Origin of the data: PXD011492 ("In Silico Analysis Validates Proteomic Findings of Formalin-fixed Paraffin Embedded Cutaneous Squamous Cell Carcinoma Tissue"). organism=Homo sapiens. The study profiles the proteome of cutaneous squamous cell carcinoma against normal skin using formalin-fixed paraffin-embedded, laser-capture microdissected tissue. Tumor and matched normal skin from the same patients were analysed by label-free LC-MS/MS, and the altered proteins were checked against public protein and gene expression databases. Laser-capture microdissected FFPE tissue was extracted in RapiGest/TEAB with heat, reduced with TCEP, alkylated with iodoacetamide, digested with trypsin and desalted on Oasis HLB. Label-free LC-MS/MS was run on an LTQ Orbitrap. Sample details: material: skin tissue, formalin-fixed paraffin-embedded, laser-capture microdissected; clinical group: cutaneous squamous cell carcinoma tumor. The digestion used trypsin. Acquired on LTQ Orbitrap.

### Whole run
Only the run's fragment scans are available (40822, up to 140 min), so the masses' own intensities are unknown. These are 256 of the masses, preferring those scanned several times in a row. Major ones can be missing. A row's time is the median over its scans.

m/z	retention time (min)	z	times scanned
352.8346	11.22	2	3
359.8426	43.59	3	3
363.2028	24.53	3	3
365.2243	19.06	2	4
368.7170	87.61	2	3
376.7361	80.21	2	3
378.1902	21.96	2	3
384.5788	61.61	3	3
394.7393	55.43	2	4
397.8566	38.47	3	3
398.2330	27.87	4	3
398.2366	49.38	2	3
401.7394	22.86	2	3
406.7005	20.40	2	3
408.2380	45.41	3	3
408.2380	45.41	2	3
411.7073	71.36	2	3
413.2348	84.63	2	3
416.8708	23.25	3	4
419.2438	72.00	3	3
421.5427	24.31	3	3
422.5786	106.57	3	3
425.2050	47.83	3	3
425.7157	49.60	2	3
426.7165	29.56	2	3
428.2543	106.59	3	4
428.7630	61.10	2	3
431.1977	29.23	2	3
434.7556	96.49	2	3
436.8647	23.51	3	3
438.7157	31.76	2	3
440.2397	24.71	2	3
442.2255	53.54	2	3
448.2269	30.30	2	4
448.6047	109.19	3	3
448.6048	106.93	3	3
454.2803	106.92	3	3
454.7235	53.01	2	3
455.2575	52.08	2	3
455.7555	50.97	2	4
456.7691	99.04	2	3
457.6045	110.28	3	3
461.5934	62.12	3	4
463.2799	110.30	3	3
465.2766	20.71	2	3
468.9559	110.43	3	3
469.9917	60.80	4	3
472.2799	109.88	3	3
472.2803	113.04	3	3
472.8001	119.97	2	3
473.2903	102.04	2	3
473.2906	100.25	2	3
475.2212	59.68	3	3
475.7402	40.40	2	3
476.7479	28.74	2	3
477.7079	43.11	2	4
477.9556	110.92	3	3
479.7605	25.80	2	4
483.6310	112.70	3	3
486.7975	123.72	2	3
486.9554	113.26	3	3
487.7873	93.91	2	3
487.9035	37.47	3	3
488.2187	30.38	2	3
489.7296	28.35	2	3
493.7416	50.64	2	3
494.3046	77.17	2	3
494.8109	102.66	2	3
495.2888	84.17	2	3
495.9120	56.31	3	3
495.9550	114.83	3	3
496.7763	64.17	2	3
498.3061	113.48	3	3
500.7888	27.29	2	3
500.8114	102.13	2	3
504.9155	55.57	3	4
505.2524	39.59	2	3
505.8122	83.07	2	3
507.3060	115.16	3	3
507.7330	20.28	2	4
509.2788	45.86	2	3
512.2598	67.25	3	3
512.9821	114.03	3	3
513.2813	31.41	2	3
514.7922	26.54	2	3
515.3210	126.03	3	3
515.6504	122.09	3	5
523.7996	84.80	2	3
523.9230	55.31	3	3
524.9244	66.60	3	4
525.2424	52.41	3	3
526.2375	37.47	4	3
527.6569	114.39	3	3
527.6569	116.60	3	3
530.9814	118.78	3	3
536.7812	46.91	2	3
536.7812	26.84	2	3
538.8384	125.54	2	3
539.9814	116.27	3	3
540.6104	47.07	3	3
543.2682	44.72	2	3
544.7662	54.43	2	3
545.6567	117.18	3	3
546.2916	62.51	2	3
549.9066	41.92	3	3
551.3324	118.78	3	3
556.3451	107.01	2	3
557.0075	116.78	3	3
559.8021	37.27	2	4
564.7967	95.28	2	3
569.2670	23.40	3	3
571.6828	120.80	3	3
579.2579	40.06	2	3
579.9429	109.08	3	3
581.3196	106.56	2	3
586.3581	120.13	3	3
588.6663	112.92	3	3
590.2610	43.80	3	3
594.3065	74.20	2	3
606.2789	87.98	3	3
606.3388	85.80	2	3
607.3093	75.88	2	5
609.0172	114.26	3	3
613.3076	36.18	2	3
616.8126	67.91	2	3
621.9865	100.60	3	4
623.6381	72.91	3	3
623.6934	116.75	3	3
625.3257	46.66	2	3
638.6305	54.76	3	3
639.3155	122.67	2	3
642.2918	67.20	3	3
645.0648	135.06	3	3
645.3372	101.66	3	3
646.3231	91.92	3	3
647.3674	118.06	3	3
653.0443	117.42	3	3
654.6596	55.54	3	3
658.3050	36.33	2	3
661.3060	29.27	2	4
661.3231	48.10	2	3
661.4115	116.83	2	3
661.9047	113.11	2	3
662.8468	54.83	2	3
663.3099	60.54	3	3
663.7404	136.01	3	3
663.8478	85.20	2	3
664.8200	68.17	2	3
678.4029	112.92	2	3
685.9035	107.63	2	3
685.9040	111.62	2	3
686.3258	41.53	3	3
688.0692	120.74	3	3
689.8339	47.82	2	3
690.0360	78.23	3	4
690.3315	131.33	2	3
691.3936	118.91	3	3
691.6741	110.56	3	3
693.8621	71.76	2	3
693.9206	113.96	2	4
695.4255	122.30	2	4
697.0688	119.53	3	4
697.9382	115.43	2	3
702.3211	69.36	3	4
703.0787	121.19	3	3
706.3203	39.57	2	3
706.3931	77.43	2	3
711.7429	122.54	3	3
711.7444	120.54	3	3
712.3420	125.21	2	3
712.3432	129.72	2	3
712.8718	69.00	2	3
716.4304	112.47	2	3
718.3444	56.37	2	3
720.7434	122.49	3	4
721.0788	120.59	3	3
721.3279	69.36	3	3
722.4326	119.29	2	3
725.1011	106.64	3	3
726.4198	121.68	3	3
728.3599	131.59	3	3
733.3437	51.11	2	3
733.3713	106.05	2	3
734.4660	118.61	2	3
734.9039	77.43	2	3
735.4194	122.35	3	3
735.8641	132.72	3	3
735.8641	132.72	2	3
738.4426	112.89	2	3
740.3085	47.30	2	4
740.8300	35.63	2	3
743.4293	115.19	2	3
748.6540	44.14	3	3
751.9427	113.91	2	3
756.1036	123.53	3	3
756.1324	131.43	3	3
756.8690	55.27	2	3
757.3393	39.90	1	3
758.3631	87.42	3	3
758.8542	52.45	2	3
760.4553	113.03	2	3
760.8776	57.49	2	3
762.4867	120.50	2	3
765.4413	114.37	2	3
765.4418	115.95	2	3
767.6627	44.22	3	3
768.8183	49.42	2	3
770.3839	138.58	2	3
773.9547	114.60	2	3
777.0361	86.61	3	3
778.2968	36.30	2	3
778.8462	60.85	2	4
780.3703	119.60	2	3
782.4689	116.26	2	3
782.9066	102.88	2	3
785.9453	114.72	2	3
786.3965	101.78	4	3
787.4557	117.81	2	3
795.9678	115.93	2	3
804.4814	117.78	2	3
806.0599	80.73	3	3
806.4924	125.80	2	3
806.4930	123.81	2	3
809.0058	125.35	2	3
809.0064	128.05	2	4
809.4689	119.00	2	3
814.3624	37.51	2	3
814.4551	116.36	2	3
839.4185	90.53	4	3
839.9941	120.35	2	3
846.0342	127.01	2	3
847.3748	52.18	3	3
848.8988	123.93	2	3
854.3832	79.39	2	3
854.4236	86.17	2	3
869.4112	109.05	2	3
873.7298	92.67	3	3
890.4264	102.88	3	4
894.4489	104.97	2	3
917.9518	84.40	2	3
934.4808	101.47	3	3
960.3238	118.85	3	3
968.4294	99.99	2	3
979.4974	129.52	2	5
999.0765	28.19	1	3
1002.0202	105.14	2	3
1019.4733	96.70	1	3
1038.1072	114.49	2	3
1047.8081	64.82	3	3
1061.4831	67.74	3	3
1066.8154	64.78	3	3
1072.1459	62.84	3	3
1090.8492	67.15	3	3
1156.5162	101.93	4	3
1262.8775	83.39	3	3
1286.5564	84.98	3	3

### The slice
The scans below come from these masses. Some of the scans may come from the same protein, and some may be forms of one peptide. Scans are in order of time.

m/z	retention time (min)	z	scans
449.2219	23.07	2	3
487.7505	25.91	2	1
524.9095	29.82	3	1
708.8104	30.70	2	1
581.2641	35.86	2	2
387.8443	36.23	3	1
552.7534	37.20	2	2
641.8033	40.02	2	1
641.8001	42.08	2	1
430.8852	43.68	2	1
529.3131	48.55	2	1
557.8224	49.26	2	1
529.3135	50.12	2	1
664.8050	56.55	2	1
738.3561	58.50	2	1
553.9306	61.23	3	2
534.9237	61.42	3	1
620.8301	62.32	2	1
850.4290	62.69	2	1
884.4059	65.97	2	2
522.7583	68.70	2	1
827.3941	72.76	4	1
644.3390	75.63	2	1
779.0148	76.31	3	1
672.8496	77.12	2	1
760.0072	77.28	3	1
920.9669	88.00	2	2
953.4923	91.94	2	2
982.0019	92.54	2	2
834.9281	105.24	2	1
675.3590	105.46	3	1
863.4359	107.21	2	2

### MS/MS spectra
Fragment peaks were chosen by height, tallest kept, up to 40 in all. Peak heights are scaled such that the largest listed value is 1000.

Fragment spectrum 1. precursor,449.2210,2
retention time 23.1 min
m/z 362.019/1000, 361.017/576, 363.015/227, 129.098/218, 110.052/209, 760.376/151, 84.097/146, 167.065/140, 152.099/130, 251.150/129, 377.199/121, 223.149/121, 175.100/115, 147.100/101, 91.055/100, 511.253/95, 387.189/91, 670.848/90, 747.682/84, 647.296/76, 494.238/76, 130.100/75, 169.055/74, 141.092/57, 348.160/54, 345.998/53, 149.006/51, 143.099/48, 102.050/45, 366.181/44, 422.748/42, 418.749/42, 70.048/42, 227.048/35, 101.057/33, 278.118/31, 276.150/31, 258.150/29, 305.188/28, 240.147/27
Ranked matches:
1. HLDQQEK: 90%
Source protein: Involucrin (IVL, P07476)
Assigned peaks:
y(6): 760.376
b(2): 251.150
y(3)-NH3: 387.189
y(5): 647.296
b(4): 494.238
b(3): 366.181
y(2): 276.150
y(2)-H2O: 258.150

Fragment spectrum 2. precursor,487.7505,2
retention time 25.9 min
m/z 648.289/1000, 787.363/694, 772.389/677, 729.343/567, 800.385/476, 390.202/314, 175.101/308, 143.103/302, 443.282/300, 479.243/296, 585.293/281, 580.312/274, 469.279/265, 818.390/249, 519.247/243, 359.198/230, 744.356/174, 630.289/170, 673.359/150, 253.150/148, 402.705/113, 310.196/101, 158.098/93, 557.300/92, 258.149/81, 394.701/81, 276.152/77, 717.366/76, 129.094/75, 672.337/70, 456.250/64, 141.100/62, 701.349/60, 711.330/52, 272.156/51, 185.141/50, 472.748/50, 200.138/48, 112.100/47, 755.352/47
Ranked matches:
1. [Carbamidomethyl]-IREESGAR: 85%
Source protein: Poly(rC)-binding protein 1 (PCBP1, Q15365)
Assigned peaks:
y(6): 648.289
y(7)-NH3: 787.363
a(7): 772.389
b(6): 729.343
b(7): 800.385
y(4): 390.202
parent-NH3²⁺: 479.243
b(4): 585.293
y(5): 519.247
y(6)-H2O: 630.289
y(7)²⁺: 402.705
a(4): 557.300
b(5): 672.337
b(3): 456.250
a(6): 701.349
b(6)-H2O: 711.330

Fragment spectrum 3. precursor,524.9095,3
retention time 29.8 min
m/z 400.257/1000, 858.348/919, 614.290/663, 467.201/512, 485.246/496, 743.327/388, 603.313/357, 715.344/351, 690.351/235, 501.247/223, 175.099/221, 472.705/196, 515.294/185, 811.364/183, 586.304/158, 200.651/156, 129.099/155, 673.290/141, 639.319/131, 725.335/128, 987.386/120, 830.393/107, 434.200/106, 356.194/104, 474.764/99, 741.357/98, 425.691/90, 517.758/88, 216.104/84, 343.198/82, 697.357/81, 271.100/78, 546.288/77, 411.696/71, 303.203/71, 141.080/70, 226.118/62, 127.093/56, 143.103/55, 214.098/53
Ranked matches:
1. [Carbamidomethyl]-RAAEEEDEADPKR: 55%
2. RAAE[Carbamidomethyl]EEDEADPKR: 15%
The fragments leave the site open.
Source protein: Parathymosin (PTMS, P20962), if the peptide is right
Assigned peaks, taking the likeliest candidate:
y(3): 400.257
b(7): 858.348
b(5): 614.290
b(4): 485.246
b(6): 743.327
y(4): 515.294
b(6)-H2O: 725.335
b(8): 987.386
y(7): 830.393
y(6)-H2O: 697.357

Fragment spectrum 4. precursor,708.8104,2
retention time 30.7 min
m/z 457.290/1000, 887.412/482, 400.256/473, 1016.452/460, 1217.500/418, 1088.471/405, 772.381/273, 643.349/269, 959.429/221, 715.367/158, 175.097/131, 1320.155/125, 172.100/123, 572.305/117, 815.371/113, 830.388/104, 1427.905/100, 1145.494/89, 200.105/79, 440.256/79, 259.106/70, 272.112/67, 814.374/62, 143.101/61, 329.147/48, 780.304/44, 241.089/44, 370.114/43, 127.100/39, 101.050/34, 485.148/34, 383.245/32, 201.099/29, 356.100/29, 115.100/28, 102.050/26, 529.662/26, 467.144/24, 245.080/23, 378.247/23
Ranked matches:
1. AAEEEDEADPK[Carbamidomethyl]R: 70%
Source protein: Parathymosin (PTMS, P20962), if the peptide is right
Assigned peaks:
y(3): 457.290
y(7): 887.412
y(8): 1016.452
y(6): 772.381
y(5): 643.349
y(4): 572.305
y(9): 1145.494
y(3)-NH3: 440.256

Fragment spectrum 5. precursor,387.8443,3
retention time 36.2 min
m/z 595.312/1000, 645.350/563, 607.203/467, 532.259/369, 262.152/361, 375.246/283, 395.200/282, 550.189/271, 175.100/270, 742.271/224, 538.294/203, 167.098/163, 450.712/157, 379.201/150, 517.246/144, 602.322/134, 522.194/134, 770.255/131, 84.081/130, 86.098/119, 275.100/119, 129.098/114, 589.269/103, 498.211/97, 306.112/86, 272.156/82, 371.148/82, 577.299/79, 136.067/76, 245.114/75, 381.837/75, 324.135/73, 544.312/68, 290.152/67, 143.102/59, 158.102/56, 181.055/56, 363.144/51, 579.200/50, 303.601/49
Ranked matches:
1. QDEH[Carbamidomethyl]GYISR: 85%
Source protein: Heat shock protein beta-1 (HSPB1, P04792)
Assigned peaks:
y(5): 595.312
b(5)-NH3: 607.203
y(2): 262.152
y(6)²⁺: 395.200
b(4)-NH3: 550.189
y(4): 538.294
y(7)-H2O²⁺: 450.712
y(8)²⁺: 517.246
b(6)-NH3: 770.255
L/I immonium: 86.098
b(4)-H2O²⁺: 275.100
y(5)-H2O: 577.299
parent-H2O³⁺: 381.837

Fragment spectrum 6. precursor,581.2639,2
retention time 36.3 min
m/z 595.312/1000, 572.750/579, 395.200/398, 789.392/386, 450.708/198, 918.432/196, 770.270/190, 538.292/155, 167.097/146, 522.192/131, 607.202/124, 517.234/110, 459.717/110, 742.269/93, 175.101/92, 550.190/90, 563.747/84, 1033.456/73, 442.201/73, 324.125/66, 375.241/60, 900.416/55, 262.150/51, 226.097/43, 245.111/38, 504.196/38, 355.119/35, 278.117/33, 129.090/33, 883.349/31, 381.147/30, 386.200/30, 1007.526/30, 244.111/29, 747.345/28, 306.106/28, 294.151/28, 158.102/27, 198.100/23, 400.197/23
Same neutral mass as scan 5, at another charge and at about the same time. Shared peaks include that scan's y(2), y(4), y(5), y(6)²⁺ and y(8)²⁺.
Ranked matches:
1. QDEH[Carbamidomethyl]GYISR: 75%
Source protein: Heat shock protein beta-1 (HSPB1, P04792), if the peptide is right
Assigned peaks:
y(5): 595.312
parent-NH3²⁺: 572.750
y(6)²⁺: 395.200
y(6): 789.392
y(7): 918.432
b(6)-NH3: 770.270
y(4): 538.292
b(5)-NH3: 607.202
y(8)²⁺: 517.234
y(7)²⁺: 459.717
b(4)-NH3: 550.190
y(8): 1033.456
int EH[Carbamidomethyl]: 324.125
y(7)-H2O: 900.416
y(2): 262.150
b(3)-H2O: 355.119
b(7)-NH3: 883.349
int EH[Carbamidomethyl]G: 381.147
y(6)-H2O²⁺: 386.200

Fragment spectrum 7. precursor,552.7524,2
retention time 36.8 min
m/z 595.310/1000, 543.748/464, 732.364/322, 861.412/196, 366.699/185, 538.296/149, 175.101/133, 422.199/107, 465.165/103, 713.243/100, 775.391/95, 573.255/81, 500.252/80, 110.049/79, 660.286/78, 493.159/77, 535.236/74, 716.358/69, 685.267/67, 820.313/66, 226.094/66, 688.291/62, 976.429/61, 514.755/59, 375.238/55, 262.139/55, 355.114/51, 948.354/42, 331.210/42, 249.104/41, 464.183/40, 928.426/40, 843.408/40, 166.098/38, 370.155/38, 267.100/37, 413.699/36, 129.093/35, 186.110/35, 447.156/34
Relative to scan 5, the neutral mass is about 57.02 Da lighter. Recurring here: scan 5's y(4) and y(5). Moved by the same mass, divided by the ion's charge: scan 5's y(6)²⁺ to 366.699.
Ranked matches:
1. QDEHGYISR: 99%
Source protein: Heat shock protein beta-1 (HSPB1, P04792)
Assigned peaks:
y(5): 595.310
parent-H2O²⁺: 543.748
y(6): 732.364
y(7): 861.412
y(6)²⁺: 366.699
y(4): 538.296
y(7)-H2O²⁺: 422.199
b(6)-NH3: 713.243
b(4)-NH3: 493.159
y(8): 976.429
y(3): 375.238
b(3)-H2O: 355.114
y(7)-H2O: 843.408

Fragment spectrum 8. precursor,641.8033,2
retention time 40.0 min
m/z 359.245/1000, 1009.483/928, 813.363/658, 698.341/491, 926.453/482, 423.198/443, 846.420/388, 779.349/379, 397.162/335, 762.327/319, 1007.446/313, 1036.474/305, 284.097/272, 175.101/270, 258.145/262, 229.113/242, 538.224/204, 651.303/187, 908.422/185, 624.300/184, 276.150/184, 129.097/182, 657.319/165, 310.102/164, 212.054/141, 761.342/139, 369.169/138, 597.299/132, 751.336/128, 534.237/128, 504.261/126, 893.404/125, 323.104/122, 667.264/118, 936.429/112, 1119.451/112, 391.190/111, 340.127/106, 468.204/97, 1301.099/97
Ranked matches:
1. NNQIDH[Carbamidomethyl]IDEK: 40%
Source protein: Lumican (LUM, P51884), if the peptide is right
Assigned peaks:
y(6): 813.363
y(5): 698.341
y(7): 926.453
int IDH[Carbamidomethyl]: 423.198
b(6): 779.349
b(6)-NH3: 762.327
b(8): 1007.446
y(2)-H2O: 258.145
int DH[Carbamidomethyl]ID: 538.224
y(7)-H2O: 908.422
y(2): 276.150
b(6)-H2O: 761.342
y(4): 504.261
b(9)-NH3: 1119.451
y(3): 391.190
b(3)-NH3: 340.127

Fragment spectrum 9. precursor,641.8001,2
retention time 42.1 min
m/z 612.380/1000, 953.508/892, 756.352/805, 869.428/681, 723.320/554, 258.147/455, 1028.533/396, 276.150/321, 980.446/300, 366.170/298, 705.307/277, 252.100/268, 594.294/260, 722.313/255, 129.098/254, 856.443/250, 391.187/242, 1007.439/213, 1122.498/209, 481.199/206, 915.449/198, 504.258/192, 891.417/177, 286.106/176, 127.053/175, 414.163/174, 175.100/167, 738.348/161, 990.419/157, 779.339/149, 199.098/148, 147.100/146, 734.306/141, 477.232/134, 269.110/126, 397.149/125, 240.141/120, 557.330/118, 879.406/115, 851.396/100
Ranked matches:
1. [Carbamidomethyl]-NNQIDHIDEK: 70%
Source protein: Lumican (LUM, P51884), if the peptide is right
Assigned peaks:
y(6): 756.352
y(7): 869.428
y(2)-H2O: 258.147
y(2): 276.150
y(8)-NH3: 980.446
y(3): 391.187
b(8): 1007.439
int DHID: 481.199
y(4): 504.258
b(3): 414.163
y(6)-H2O: 738.348
b(8)-NH3: 990.419
b(6): 779.339
b(3)-NH3: 397.149

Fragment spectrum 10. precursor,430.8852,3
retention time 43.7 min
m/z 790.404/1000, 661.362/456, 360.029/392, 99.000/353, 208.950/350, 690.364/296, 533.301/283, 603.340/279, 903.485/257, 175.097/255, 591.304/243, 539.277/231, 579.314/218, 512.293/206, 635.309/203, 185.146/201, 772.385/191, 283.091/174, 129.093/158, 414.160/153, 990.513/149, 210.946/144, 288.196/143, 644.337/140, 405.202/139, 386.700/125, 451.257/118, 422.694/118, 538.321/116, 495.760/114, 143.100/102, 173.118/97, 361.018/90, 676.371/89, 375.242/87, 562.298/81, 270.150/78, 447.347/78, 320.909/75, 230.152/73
Ranked matches: no confident match

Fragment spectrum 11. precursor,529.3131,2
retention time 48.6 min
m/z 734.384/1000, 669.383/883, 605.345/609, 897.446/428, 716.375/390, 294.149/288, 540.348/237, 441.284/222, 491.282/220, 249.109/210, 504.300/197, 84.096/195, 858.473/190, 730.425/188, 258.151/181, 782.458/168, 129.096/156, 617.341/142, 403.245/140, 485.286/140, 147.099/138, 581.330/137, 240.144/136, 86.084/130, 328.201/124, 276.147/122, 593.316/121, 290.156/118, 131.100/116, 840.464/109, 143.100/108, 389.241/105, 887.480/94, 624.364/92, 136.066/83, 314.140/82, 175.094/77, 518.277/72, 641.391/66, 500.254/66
Ranked matches:
1. GKAAILDLEK: 80%
Source protein: Early endosome antigen 1 (EEA1, Q15075), if the peptide is right
Assigned peaks:
b(7): 669.383
b(5): 441.284
y(6): 730.425
y(5): 617.341
b(4): 328.201
y(3): 389.241
a(7): 641.391

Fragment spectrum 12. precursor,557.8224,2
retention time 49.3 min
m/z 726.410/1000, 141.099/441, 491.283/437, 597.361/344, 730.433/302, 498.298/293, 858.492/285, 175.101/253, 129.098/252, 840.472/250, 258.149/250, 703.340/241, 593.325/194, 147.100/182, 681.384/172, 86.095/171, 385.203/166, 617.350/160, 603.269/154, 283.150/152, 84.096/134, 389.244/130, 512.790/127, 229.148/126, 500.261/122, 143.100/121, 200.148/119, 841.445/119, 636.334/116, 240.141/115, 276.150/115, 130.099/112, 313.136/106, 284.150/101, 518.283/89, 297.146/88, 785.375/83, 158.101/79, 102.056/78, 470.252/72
Ranked matches: unknown

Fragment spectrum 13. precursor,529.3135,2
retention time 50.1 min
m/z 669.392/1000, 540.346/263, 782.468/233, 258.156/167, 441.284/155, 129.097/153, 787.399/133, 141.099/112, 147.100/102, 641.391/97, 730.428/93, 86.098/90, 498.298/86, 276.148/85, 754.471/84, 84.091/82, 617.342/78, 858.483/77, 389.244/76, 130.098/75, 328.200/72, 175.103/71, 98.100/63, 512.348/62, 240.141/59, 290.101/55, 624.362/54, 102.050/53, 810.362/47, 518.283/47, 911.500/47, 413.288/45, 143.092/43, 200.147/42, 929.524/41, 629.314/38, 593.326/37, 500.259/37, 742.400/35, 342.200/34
Ranked matches:
1. GKAAILDLEK: 60%
Source protein: Early endosome antigen 1 (EEA1, Q15075), if the peptide is right
Assigned peaks:
b(7): 669.392
b(8): 782.468
b(5): 441.284
y(6): 730.428
L/I immonium: 86.098
y(5): 617.342
y(3): 389.244
b(4): 328.200
a(5): 413.288
int ILD: 342.200

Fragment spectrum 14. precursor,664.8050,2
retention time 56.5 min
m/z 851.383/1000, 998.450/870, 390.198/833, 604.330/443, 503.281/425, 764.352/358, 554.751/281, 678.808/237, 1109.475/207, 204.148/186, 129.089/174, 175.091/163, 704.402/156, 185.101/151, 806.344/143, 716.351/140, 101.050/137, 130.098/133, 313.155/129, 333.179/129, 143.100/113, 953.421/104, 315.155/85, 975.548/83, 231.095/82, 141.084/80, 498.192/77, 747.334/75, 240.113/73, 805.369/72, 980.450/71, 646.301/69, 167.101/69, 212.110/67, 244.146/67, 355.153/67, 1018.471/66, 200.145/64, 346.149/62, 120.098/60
Ranked matches:
1. TTQFSC[Carbamidomethyl]TLGE[Carbamidomethyl]K: 70%
Source protein: Fatty acid-binding protein 5 (FABP5, Q01469), if the peptide is right
Assigned peaks:
y(7): 851.383
y(8): 998.450
y(3): 390.198
y(5): 604.330
y(4): 503.281
y(6): 764.352
y(9)-H2O²⁺: 554.751
y(9)-NH3: 1109.475
b(3)-H2O: 313.155
y(2): 333.179
y(6)-NH3: 747.334
y(8)-H2O: 980.450

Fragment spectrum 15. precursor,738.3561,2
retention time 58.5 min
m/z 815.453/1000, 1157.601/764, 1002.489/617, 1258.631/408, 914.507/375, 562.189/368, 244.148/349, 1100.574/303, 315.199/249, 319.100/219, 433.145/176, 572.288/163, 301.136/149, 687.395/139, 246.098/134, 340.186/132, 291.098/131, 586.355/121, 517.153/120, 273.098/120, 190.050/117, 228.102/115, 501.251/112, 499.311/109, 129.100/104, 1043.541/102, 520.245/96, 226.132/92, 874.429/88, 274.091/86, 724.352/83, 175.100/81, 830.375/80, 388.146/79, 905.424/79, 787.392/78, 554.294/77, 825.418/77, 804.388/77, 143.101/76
Ranked matches:
1. [Carbamidomethyl]-C[Carbamidomethyl]TGGEVGATSALAPK: 75%
Source protein: Large ribosomal subunit protein uL11 (RPL12, P30050), if the peptide is right
Assigned peaks:
y(9): 815.453
y(13): 1157.601
b(5): 562.189
y(12): 1100.574
y(3): 315.199
b(2): 319.100
b(4): 433.145
y(7): 687.395
y(6): 586.355
y(1)-H2O: 129.100

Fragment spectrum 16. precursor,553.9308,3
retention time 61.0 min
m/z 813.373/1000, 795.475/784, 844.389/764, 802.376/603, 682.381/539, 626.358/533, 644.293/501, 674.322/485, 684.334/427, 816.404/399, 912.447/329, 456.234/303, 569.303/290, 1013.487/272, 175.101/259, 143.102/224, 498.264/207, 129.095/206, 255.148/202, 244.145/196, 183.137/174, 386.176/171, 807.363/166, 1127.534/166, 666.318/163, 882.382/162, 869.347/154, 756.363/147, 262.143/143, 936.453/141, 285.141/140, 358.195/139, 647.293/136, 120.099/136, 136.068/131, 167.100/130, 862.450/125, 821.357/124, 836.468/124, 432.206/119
Ranked matches:
1. TFHFNTVEEVH[Carbamidomethyl]SR: 65%
2. TFHFNTVEE[Carbamidomethyl]VHSR: 10%
The fragments leave the site open.
Source protein: Leukocyte elastase inhibitor (SERPINB1, P30740), if the peptide is right
Assigned peaks, taking the likeliest candidate:
y(6): 813.373
y(5): 684.334
y(7): 912.447
y(3): 456.234
y(8): 1013.487
b(3): 386.176
y(9): 1127.534
y(5)-H2O: 666.318
b(5): 647.293

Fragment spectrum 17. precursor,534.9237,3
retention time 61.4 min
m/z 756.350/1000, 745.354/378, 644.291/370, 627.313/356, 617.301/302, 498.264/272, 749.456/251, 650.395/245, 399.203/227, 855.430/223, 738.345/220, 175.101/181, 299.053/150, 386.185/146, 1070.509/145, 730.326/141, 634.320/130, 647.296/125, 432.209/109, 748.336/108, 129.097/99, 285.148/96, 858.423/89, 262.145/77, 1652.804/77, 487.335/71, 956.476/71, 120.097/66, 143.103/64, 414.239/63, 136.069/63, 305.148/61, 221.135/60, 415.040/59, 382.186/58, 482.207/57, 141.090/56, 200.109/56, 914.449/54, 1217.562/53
Ranked matches:
1. TFHFNTVEEVHSR: 99%
Source protein: Leukocyte elastase inhibitor (SERPINB1, P30740)
Assigned peaks:
y(6): 756.350
y(5): 627.313
y(3): 399.203
y(7): 855.430
y(6)-H2O: 738.345
b(3): 386.185
y(9): 1070.509
b(6)-H2O: 730.326
b(5): 647.296
b(6): 748.336
y(2): 262.145
y(8): 956.476
y(3)-NH3: 382.186
y(3)²⁺: 200.109
y(10): 1217.562

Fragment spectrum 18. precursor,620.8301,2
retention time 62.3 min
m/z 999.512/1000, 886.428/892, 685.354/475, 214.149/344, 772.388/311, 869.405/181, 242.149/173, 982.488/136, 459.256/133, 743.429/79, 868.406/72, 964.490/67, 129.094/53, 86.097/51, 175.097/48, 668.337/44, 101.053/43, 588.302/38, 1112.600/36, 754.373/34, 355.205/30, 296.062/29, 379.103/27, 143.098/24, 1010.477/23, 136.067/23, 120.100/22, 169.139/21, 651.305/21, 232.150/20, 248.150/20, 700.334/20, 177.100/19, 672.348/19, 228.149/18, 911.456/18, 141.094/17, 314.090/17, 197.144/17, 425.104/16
Ranked matches: unknown

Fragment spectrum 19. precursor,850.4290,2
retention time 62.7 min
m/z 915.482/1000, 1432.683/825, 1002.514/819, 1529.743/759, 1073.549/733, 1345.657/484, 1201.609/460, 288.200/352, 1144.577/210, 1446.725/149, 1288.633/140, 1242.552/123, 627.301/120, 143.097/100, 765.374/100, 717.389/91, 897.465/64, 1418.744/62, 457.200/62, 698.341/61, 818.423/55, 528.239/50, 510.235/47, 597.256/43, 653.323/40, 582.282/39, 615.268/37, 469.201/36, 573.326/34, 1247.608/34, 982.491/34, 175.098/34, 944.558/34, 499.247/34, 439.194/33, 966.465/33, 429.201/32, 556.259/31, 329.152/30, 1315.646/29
Ranked matches:
1. [Carbamidomethyl]-LPSGSGAASPTGSAVDIR: 85%
Source protein: Neuroblast differentiation-associated protein AHNAK (AHNAK, Q09666)
Assigned peaks:
y(9): 915.482
y(16): 1432.683
y(10): 1002.514
y(17): 1529.743
y(11): 1073.549
y(15): 1345.657
y(13): 1201.609
y(2): 288.200
y(12): 1144.577
y(14): 1288.633
b(7): 627.301
y(17)²⁺: 765.374
y(7): 717.389
y(9)-H2O: 897.465
int PSGSGA: 457.200
b(8): 698.341
y(8): 818.423
y(5): 573.326
b(5): 499.247

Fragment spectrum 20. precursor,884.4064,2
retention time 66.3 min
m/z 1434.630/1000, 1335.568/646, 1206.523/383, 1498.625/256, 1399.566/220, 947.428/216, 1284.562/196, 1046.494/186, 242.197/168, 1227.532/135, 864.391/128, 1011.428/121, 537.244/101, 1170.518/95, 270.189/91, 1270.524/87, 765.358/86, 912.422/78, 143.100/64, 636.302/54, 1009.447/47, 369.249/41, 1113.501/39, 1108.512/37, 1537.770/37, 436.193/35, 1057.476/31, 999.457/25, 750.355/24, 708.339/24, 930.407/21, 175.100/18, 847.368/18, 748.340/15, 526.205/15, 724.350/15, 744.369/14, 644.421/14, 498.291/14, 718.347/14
Ranked matches:
1. [Carbamidomethyl]-LVVEC[Carbamidomethyl]VM[Oxidation]NNVTC[Carbamidomethyl]TR: 75%
Source protein: Fatty acid-binding protein 5 (FABP5, Q01469), if the peptide is right
Assigned peaks:
y(12)-CH4SO: 1434.630
y(11)-CH4SO: 1335.568
y(10)-CH4SO: 1206.523
y(12): 1498.625
y(11): 1399.566
y(8)-CH4SO: 947.428
y(9)-CH4SO: 1046.494
y(7): 864.391
y(8): 1011.428
y(4): 537.244
y(10): 1270.524
y(5): 636.302
b(3): 369.249
y(3): 436.193
y(6): 750.355
y(7)-NH3: 847.368
b(4): 498.291

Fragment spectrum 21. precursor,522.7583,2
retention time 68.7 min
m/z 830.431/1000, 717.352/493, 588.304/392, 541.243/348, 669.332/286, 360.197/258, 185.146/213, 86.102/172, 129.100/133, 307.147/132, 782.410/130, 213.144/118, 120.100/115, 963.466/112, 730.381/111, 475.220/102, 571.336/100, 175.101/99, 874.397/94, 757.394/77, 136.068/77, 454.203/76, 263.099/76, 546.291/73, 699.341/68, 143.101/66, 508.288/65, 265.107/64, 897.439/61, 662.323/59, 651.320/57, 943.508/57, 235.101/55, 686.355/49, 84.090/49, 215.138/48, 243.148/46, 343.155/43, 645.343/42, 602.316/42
Ranked matches:
1. FDIKSFC[Carbamidomethyl]K: 99%
Source protein: Lumican (LUM, P51884)
Assigned peaks:
y(4): 541.243
y(5): 669.332
y(1)-H2O: 129.100
y(2): 307.147
y(6): 782.410
y(3): 454.203
b(2): 263.099
y(7): 897.439
y(5)-H2O: 651.320
a(2): 235.101

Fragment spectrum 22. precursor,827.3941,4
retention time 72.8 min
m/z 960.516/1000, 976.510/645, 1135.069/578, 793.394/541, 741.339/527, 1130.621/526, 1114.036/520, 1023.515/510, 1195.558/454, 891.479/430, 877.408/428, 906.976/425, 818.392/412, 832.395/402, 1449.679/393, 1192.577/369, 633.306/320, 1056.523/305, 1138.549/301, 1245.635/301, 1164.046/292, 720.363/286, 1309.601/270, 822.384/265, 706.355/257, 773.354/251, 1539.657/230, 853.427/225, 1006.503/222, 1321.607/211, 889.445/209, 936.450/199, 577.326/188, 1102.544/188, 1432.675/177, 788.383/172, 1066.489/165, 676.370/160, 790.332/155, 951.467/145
Ranked matches:
1. KTQTVC[Carbamidomethyl]NFTDGALVQH[Carbamidomethyl]QEWDGKESTITR: 40%
Source protein: Fatty acid-binding protein 5 (FABP5, Q01469), if the peptide is right
Assigned peaks:
y(19)²⁺: 1114.036
b(10): 1195.558
y(8): 891.479
y(14)-H2O²⁺: 877.408
b(7): 832.395
y(12): 1449.679
y(10): 1192.577
y(18)²⁺: 1056.523
y(13)²⁺: 822.384
y(6): 706.355
y(9): 1006.503
y(11): 1321.607
y(5): 577.326
y(12)-NH3: 1432.675

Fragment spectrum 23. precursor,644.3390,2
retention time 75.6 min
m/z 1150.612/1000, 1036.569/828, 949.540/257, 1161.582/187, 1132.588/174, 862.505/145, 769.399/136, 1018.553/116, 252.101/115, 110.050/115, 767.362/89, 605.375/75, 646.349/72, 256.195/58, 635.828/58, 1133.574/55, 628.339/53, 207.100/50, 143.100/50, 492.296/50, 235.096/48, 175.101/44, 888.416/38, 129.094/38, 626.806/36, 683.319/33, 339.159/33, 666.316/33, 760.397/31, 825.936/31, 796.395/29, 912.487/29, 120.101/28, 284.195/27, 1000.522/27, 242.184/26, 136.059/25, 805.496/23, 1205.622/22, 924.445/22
Ranked matches:
1. HNSSGSILFLGR: 99%
Source protein: Leukocyte elastase inhibitor (SERPINB1, P30740)
Assigned peaks:
y(11): 1150.612
y(10): 1036.569
y(9): 949.540
y(11)-H2O: 1132.588
y(8): 862.505
y(10)-H2O: 1018.553
y(5): 605.375
parent-NH3²⁺: 635.828
y(11)-NH3: 1133.574
y(4): 492.296
b(7): 683.319
b(8): 796.395
y(7): 805.496

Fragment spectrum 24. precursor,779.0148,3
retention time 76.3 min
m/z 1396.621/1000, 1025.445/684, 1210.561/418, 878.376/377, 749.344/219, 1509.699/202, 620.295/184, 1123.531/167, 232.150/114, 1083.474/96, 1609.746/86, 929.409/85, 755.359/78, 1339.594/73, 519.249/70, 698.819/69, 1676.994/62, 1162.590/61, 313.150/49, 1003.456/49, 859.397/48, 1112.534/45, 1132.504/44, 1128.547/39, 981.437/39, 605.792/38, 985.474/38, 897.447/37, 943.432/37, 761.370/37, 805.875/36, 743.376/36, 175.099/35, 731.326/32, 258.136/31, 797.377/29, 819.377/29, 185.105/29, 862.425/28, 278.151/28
Ranked matches:
1. TTQFSC[Carbamidomethyl]TLGEK[Carbamidomethyl]FEETTADGR: 80%
2. TTQFSC[Carbamidomethyl]TLGE[Carbamidomethyl]KFEETTADGR: 10%
The fragments leave the site open.
Source protein: Fatty acid-binding protein 5 (FABP5, Q01469)
Assigned peaks, taking the likeliest candidate:
y(12): 1396.621
y(9): 1025.445
y(10): 1210.561
y(8): 878.376
y(7): 749.344
y(13): 1509.699
y(6): 620.295
y(16)²⁺: 929.409
y(13)²⁺: 755.359
y(11): 1339.594
y(5): 519.249
y(12)²⁺: 698.819
b(3)-H2O: 313.150
y(10)²⁺: 605.792
y(14)²⁺: 805.875
y(7)-H2O: 731.326
y(14)-NH3²⁺: 797.377

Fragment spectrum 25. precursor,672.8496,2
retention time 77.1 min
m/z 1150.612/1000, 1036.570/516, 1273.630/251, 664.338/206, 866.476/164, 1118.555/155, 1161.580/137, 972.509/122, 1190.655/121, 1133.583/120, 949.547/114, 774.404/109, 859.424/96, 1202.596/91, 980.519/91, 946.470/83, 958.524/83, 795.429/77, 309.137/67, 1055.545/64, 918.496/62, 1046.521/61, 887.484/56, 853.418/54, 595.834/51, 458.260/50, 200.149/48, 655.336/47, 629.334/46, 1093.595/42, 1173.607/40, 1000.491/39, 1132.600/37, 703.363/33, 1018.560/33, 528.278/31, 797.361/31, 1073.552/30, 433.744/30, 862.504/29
Compared with scan 23, this peptide measures about 57.02 Da heavier. Shared peaks include scan 23's y(8), y(9), y(10) and y(11). Moved by the same mass: that scan's b(8) to 853.418.
Ranked matches:
1. H[Carbamidomethyl]NSSGSILFLGR: 60%
2. [Carbamidomethyl]-HNSSGSILFLGR: 30%
The fragments leave the site open.
Source protein: Leukocyte elastase inhibitor (SERPINB1, P30740)
Assigned peaks, taking the likeliest candidate:
y(11): 1150.612
y(10): 1036.570
parent-NH3²⁺: 664.338
y(11)-NH3: 1133.583
y(9): 949.547
b(8): 853.418
b(9): 1000.491
y(11)-H2O: 1132.600
y(10)-H2O: 1018.560
y(8): 862.504

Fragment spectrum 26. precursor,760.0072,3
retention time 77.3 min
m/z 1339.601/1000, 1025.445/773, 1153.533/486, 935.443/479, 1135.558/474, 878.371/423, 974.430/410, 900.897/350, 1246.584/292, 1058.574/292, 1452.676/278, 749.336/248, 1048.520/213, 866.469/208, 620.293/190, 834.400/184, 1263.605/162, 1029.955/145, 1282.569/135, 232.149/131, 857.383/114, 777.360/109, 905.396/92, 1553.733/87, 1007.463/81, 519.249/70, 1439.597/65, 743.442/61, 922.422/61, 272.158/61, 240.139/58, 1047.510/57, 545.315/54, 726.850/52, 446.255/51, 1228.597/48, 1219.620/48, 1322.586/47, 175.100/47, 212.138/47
Ranked matches:
1. TTQFSC[Carbamidomethyl]TLGEKFEETTADGR: 99%
Source protein: Fatty acid-binding protein 5 (FABP5, Q01469)
Assigned peaks:
y(12): 1339.601
y(9): 1025.445
y(10): 1153.533
y(8): 878.371
y(17)²⁺: 974.430
y(16)²⁺: 900.897
y(13): 1452.676
y(7): 749.336
y(6): 620.293
y(18)-NH3²⁺: 1029.955
y(11): 1282.569
y(15)²⁺: 857.383
y(14)²⁺: 777.360
y(14): 1553.733
y(5): 519.249
int TLG: 272.158
y(13)²⁺: 726.850
y(12)-NH3: 1322.586

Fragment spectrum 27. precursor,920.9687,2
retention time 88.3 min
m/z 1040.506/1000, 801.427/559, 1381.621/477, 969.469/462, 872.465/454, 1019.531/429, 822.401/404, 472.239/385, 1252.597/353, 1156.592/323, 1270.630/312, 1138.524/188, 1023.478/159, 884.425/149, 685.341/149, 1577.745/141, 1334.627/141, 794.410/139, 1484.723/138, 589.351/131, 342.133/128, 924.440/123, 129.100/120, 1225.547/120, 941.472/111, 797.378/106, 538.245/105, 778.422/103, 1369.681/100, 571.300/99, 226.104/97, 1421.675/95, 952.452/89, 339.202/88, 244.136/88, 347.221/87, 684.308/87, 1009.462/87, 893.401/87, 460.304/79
Ranked matches:
1. [Carbamidomethyl]-VSLDVNHFAPDELTVK: 70%
Source protein: Heat shock protein beta-1 (HSPB1, P04792), if the peptide is right
Assigned peaks:
b(9): 1040.506
y(7): 801.427
b(12): 1381.621
b(8): 969.469
y(8): 872.465
y(9): 1019.531
b(7): 822.401
b(4): 472.239
y(10): 1156.592
y(11): 1270.630
b(9)-NH3: 1023.478
b(6): 685.341
b(14)-H2O: 1577.745
a(7): 794.410
y(13): 1484.723
y(5): 589.351
a(1): 129.100
a(8): 941.472
b(5): 571.300
b(8)-NH3: 952.452
b(3)-H2O: 339.202
y(3): 347.221
y(4): 460.304

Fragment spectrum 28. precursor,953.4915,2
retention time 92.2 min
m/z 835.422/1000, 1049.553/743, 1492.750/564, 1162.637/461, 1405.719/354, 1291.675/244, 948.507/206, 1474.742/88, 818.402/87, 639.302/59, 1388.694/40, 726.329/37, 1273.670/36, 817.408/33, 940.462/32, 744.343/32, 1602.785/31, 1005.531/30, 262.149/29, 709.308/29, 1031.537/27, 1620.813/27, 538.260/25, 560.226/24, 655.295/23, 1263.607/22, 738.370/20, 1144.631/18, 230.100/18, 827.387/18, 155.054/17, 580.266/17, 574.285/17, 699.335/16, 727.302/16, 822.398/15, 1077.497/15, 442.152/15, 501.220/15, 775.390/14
Ranked matches:
1. LATQSNEITIPVTFESR: 99%
Source protein: Heat shock protein beta-1 (HSPB1, P04792)
Assigned peaks:
y(7): 835.422
y(9): 1049.553
y(13): 1492.750
y(10): 1162.637
y(12): 1405.719
y(11): 1291.675
y(8): 948.507
y(13)-H2O: 1474.742
y(7)-NH3: 818.402
y(5): 639.302
y(12)-NH3: 1388.694
b(7)-H2O: 726.329
y(11)-H2O: 1273.670
y(7)-H2O: 817.408
b(9)-H2O: 940.462
b(7): 744.343
y(14)-H2O: 1602.785
y(2): 262.149
y(9)-H2O: 1031.537
y(14): 1620.813
y(4): 538.260
y(6): 738.370
y(10)-H2O: 1144.631
int PVTFE: 574.285

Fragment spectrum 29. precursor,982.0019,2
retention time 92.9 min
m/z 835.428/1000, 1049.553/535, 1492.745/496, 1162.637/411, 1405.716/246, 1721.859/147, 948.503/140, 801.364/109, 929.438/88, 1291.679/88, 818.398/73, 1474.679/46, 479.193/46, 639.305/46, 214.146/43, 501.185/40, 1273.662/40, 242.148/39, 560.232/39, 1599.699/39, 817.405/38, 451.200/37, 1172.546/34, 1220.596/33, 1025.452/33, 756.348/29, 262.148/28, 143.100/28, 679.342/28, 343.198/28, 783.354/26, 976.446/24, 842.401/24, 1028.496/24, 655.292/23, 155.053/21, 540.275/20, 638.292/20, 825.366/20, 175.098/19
Compared with scan 28, the neutral mass is about 57.02 Da heavier. Recurring here: scan 28's y(5), y(7), y(8), y(9), y(10), y(11), y(12) and y(13). Moved by the same mass: scan 28's b(7) to 801.364.
Ranked matches:
1. [Carbamidomethyl]-LATQSNEITIPVTFESR: 65%
Source protein: Heat shock protein beta-1 (HSPB1, P04792), if the peptide is right
Assigned peaks:
y(7): 835.428
y(9): 1049.553
y(13): 1492.745
y(10): 1162.637
y(12): 1405.716
y(15): 1721.859
y(8): 948.503
b(7): 801.364
y(11): 1291.679
y(7)-NH3: 818.398
y(5): 639.305
y(11)-H2O: 1273.662
b(2): 242.148
y(7)-H2O: 817.405
y(2): 262.148
b(3): 343.198
b(7)-H2O: 783.354
b(6)-NH3: 655.292
b(5)-H2O: 540.275

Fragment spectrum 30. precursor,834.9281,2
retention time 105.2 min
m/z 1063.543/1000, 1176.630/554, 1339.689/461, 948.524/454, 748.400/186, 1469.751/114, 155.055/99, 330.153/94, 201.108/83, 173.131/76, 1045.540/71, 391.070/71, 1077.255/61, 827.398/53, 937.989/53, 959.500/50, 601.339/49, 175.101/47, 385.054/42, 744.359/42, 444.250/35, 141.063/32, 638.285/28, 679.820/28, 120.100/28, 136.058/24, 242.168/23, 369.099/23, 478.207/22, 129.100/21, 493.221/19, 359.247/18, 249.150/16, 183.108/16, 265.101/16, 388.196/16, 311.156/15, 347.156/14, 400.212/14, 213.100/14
Ranked matches:
1. SLEYLDLSFNQIAR: 90%
Source protein: Lumican (LUM, P51884)
Assigned peaks:
y(9): 1063.543
y(10): 1176.630
y(11): 1339.689
y(8): 948.524
y(6): 748.400
a(2): 173.131
y(9)-H2O: 1045.540
y(5): 601.339
b(4): 493.221
b(2)-H2O: 183.108

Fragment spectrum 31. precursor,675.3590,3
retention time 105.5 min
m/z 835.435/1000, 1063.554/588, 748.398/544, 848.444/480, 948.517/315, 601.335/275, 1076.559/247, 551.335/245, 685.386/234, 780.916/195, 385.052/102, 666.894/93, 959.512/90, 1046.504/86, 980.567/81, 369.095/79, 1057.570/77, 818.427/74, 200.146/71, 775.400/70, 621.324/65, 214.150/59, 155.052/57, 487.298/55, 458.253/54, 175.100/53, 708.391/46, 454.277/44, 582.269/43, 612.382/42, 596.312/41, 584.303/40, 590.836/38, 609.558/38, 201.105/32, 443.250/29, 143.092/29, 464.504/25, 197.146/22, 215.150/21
Relative to scan 30, this peptide measures about 355.21 Da heavier. Shared peaks include that scan's y(5), y(6), y(8) and y(9). Shifted by that mass: that scan's b(4) to 848.444 (b(7) here).
Ranked matches:
1. [Carbamidomethyl]-GLKSLEYLDLSFNQIAR: 55%
2. GLK[Carbamidomethyl]SLEYLDLSFNQIAR: 10%
The fragments leave the site open.
Source protein: Lumican (LUM, P51884), if the peptide is right
Assigned peaks, taking the likeliest candidate:
y(7): 835.435
y(9): 1063.554
y(6): 748.398
b(7): 848.444
y(8): 948.517
y(5): 601.335
b(9): 1076.559
b(6): 685.386
y(9)-NH3: 1046.504
y(7)-NH3: 818.427
y(4): 487.298
y(5)-NH3: 584.303
b(4): 443.250

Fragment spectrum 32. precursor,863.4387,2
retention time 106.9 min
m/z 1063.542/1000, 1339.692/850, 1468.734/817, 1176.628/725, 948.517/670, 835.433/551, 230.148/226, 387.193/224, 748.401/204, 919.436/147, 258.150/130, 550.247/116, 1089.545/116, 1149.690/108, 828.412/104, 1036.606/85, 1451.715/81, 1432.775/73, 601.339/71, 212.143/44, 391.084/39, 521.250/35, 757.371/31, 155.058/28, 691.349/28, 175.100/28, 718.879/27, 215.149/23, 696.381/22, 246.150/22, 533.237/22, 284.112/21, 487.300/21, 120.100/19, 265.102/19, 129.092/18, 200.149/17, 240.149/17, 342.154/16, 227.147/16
Against scan 30, this peptide measures about 57.02 Da heavier. Shared peaks include scan 30's y(5), y(6), y(8), y(9), y(10) and y(11). Shifted by that mass: scan 30's b(4) to 550.247.
Ranked matches:
1. [Carbamidomethyl]-SLEYLDLSFNQIAR: 60%
Source protein: Lumican (LUM, P51884), if the peptide is right
Assigned peaks:
y(9): 1063.542
y(11): 1339.692
y(12): 1468.734
y(10): 1176.628
y(8): 948.517
y(7): 835.433
a(2): 230.148
b(3): 387.193
y(6): 748.401
b(2): 258.150
b(4): 550.247
y(12)-NH3: 1451.715
y(5): 601.339
y(2): 246.150
y(4): 487.300

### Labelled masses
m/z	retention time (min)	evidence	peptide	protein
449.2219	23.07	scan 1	HLDQQEK	IVL
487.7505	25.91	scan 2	[Carbamidomethyl]-IREESGAR	PCBP1
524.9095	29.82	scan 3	[Carbamidomethyl]-RAAEEEDEADPKR (uncertain)	PTMS, if the peptide is right
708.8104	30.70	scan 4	AAEEEDEADPK[Carbamidomethyl]R (uncertain)	PTMS, if the peptide is right
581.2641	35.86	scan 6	QDEH[Carbamidomethyl]GYISR (uncertain)	HSPB1, if the peptide is right
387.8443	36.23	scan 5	QDEH[Carbamidomethyl]GYISR	HSPB1
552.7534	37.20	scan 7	QDEHGYISR	HSPB1
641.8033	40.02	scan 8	NNQIDH[Carbamidomethyl]IDEK (only a guess)	LUM, if the peptide is right
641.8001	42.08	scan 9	[Carbamidomethyl]-NNQIDHIDEK (uncertain)	LUM, if the peptide is right
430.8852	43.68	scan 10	no label	-
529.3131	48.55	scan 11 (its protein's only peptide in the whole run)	GKAAILDLEK (uncertain)	EEA1, if the peptide is right (rests on one peptide)
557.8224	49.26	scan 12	no label	-
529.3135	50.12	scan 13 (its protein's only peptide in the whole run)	GKAAILDLEK (uncertain)	EEA1, if the peptide is right (rests on one peptide)
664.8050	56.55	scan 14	TTQFSC[Carbamidomethyl]TLGE[Carbamidomethyl]K (uncertain)	FABP5, if the peptide is right
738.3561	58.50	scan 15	[Carbamidomethyl]-C[Carbamidomethyl]TGGEVGATSALAPK (uncertain)	RPL12, if the peptide is right
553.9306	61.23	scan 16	TFHFNTVEEVH[Carbamidomethyl]SR (uncertain)	SERPINB1, if the peptide is right
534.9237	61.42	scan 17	TFHFNTVEEVHSR	SERPINB1
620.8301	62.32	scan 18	no label	-
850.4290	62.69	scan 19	[Carbamidomethyl]-LPSGSGAASPTGSAVDIR	AHNAK
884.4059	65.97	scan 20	[Carbamidomethyl]-LVVEC[Carbamidomethyl]VM[Oxidation]NNVTC[Carbamidomethyl]TR (uncertain)	FABP5, if the peptide is right
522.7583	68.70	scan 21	FDIKSFC[Carbamidomethyl]K	LUM
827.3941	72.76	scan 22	KTQTVC[Carbamidomethyl]NFTDGALVQH[Carbamidomethyl]QEWDGKESTITR (only a guess)	FABP5, if the peptide is right
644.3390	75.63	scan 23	HNSSGSILFLGR	SERPINB1
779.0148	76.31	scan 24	TTQFSC[Carbamidomethyl]TLGEK[Carbamidomethyl]FEETTADGR (site uncertain)	FABP5
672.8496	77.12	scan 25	H[Carbamidomethyl]NSSGSILFLGR (site uncertain)	SERPINB1
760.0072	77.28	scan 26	TTQFSC[Carbamidomethyl]TLGEKFEETTADGR	FABP5
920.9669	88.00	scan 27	[Carbamidomethyl]-VSLDVNHFAPDELTVK (uncertain)	HSPB1, if the peptide is right
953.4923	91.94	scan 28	LATQSNEITIPVTFESR	HSPB1
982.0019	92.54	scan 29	[Carbamidomethyl]-LATQSNEITIPVTFESR (uncertain)	HSPB1, if the peptide is right
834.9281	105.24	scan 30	SLEYLDLSFNQIAR	LUM
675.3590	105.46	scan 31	[Carbamidomethyl]-GLKSLEYLDLSFNQIAR (uncertain)	LUM, if the peptide is right
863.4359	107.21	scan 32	[Carbamidomethyl]-SLEYLDLSFNQIAR (uncertain)	LUM, if the peptide is right

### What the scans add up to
- Scans 5, 7 and 28: 2 peptides of Heat shock protein beta-1 (HSPB1, P04792). These scans cover residues 128-136 and 172-188 of its 205 residues. Scans 6, 27 and 29 may belong here too.
- Scans 17, 23 and 25: 2 peptides of Leukocyte elastase inhibitor (SERPINB1, P30740). These scans cover residues 57-69 and 364-375 of its 379 residues. Scan 16 may belong here too.
- Scans 21 and 30: 2 peptides of Lumican (LUM, P51884). These scans cover residues 185-198 and 289-296 of its 338 residues. Scans 8, 9, 31 and 32 may belong here too.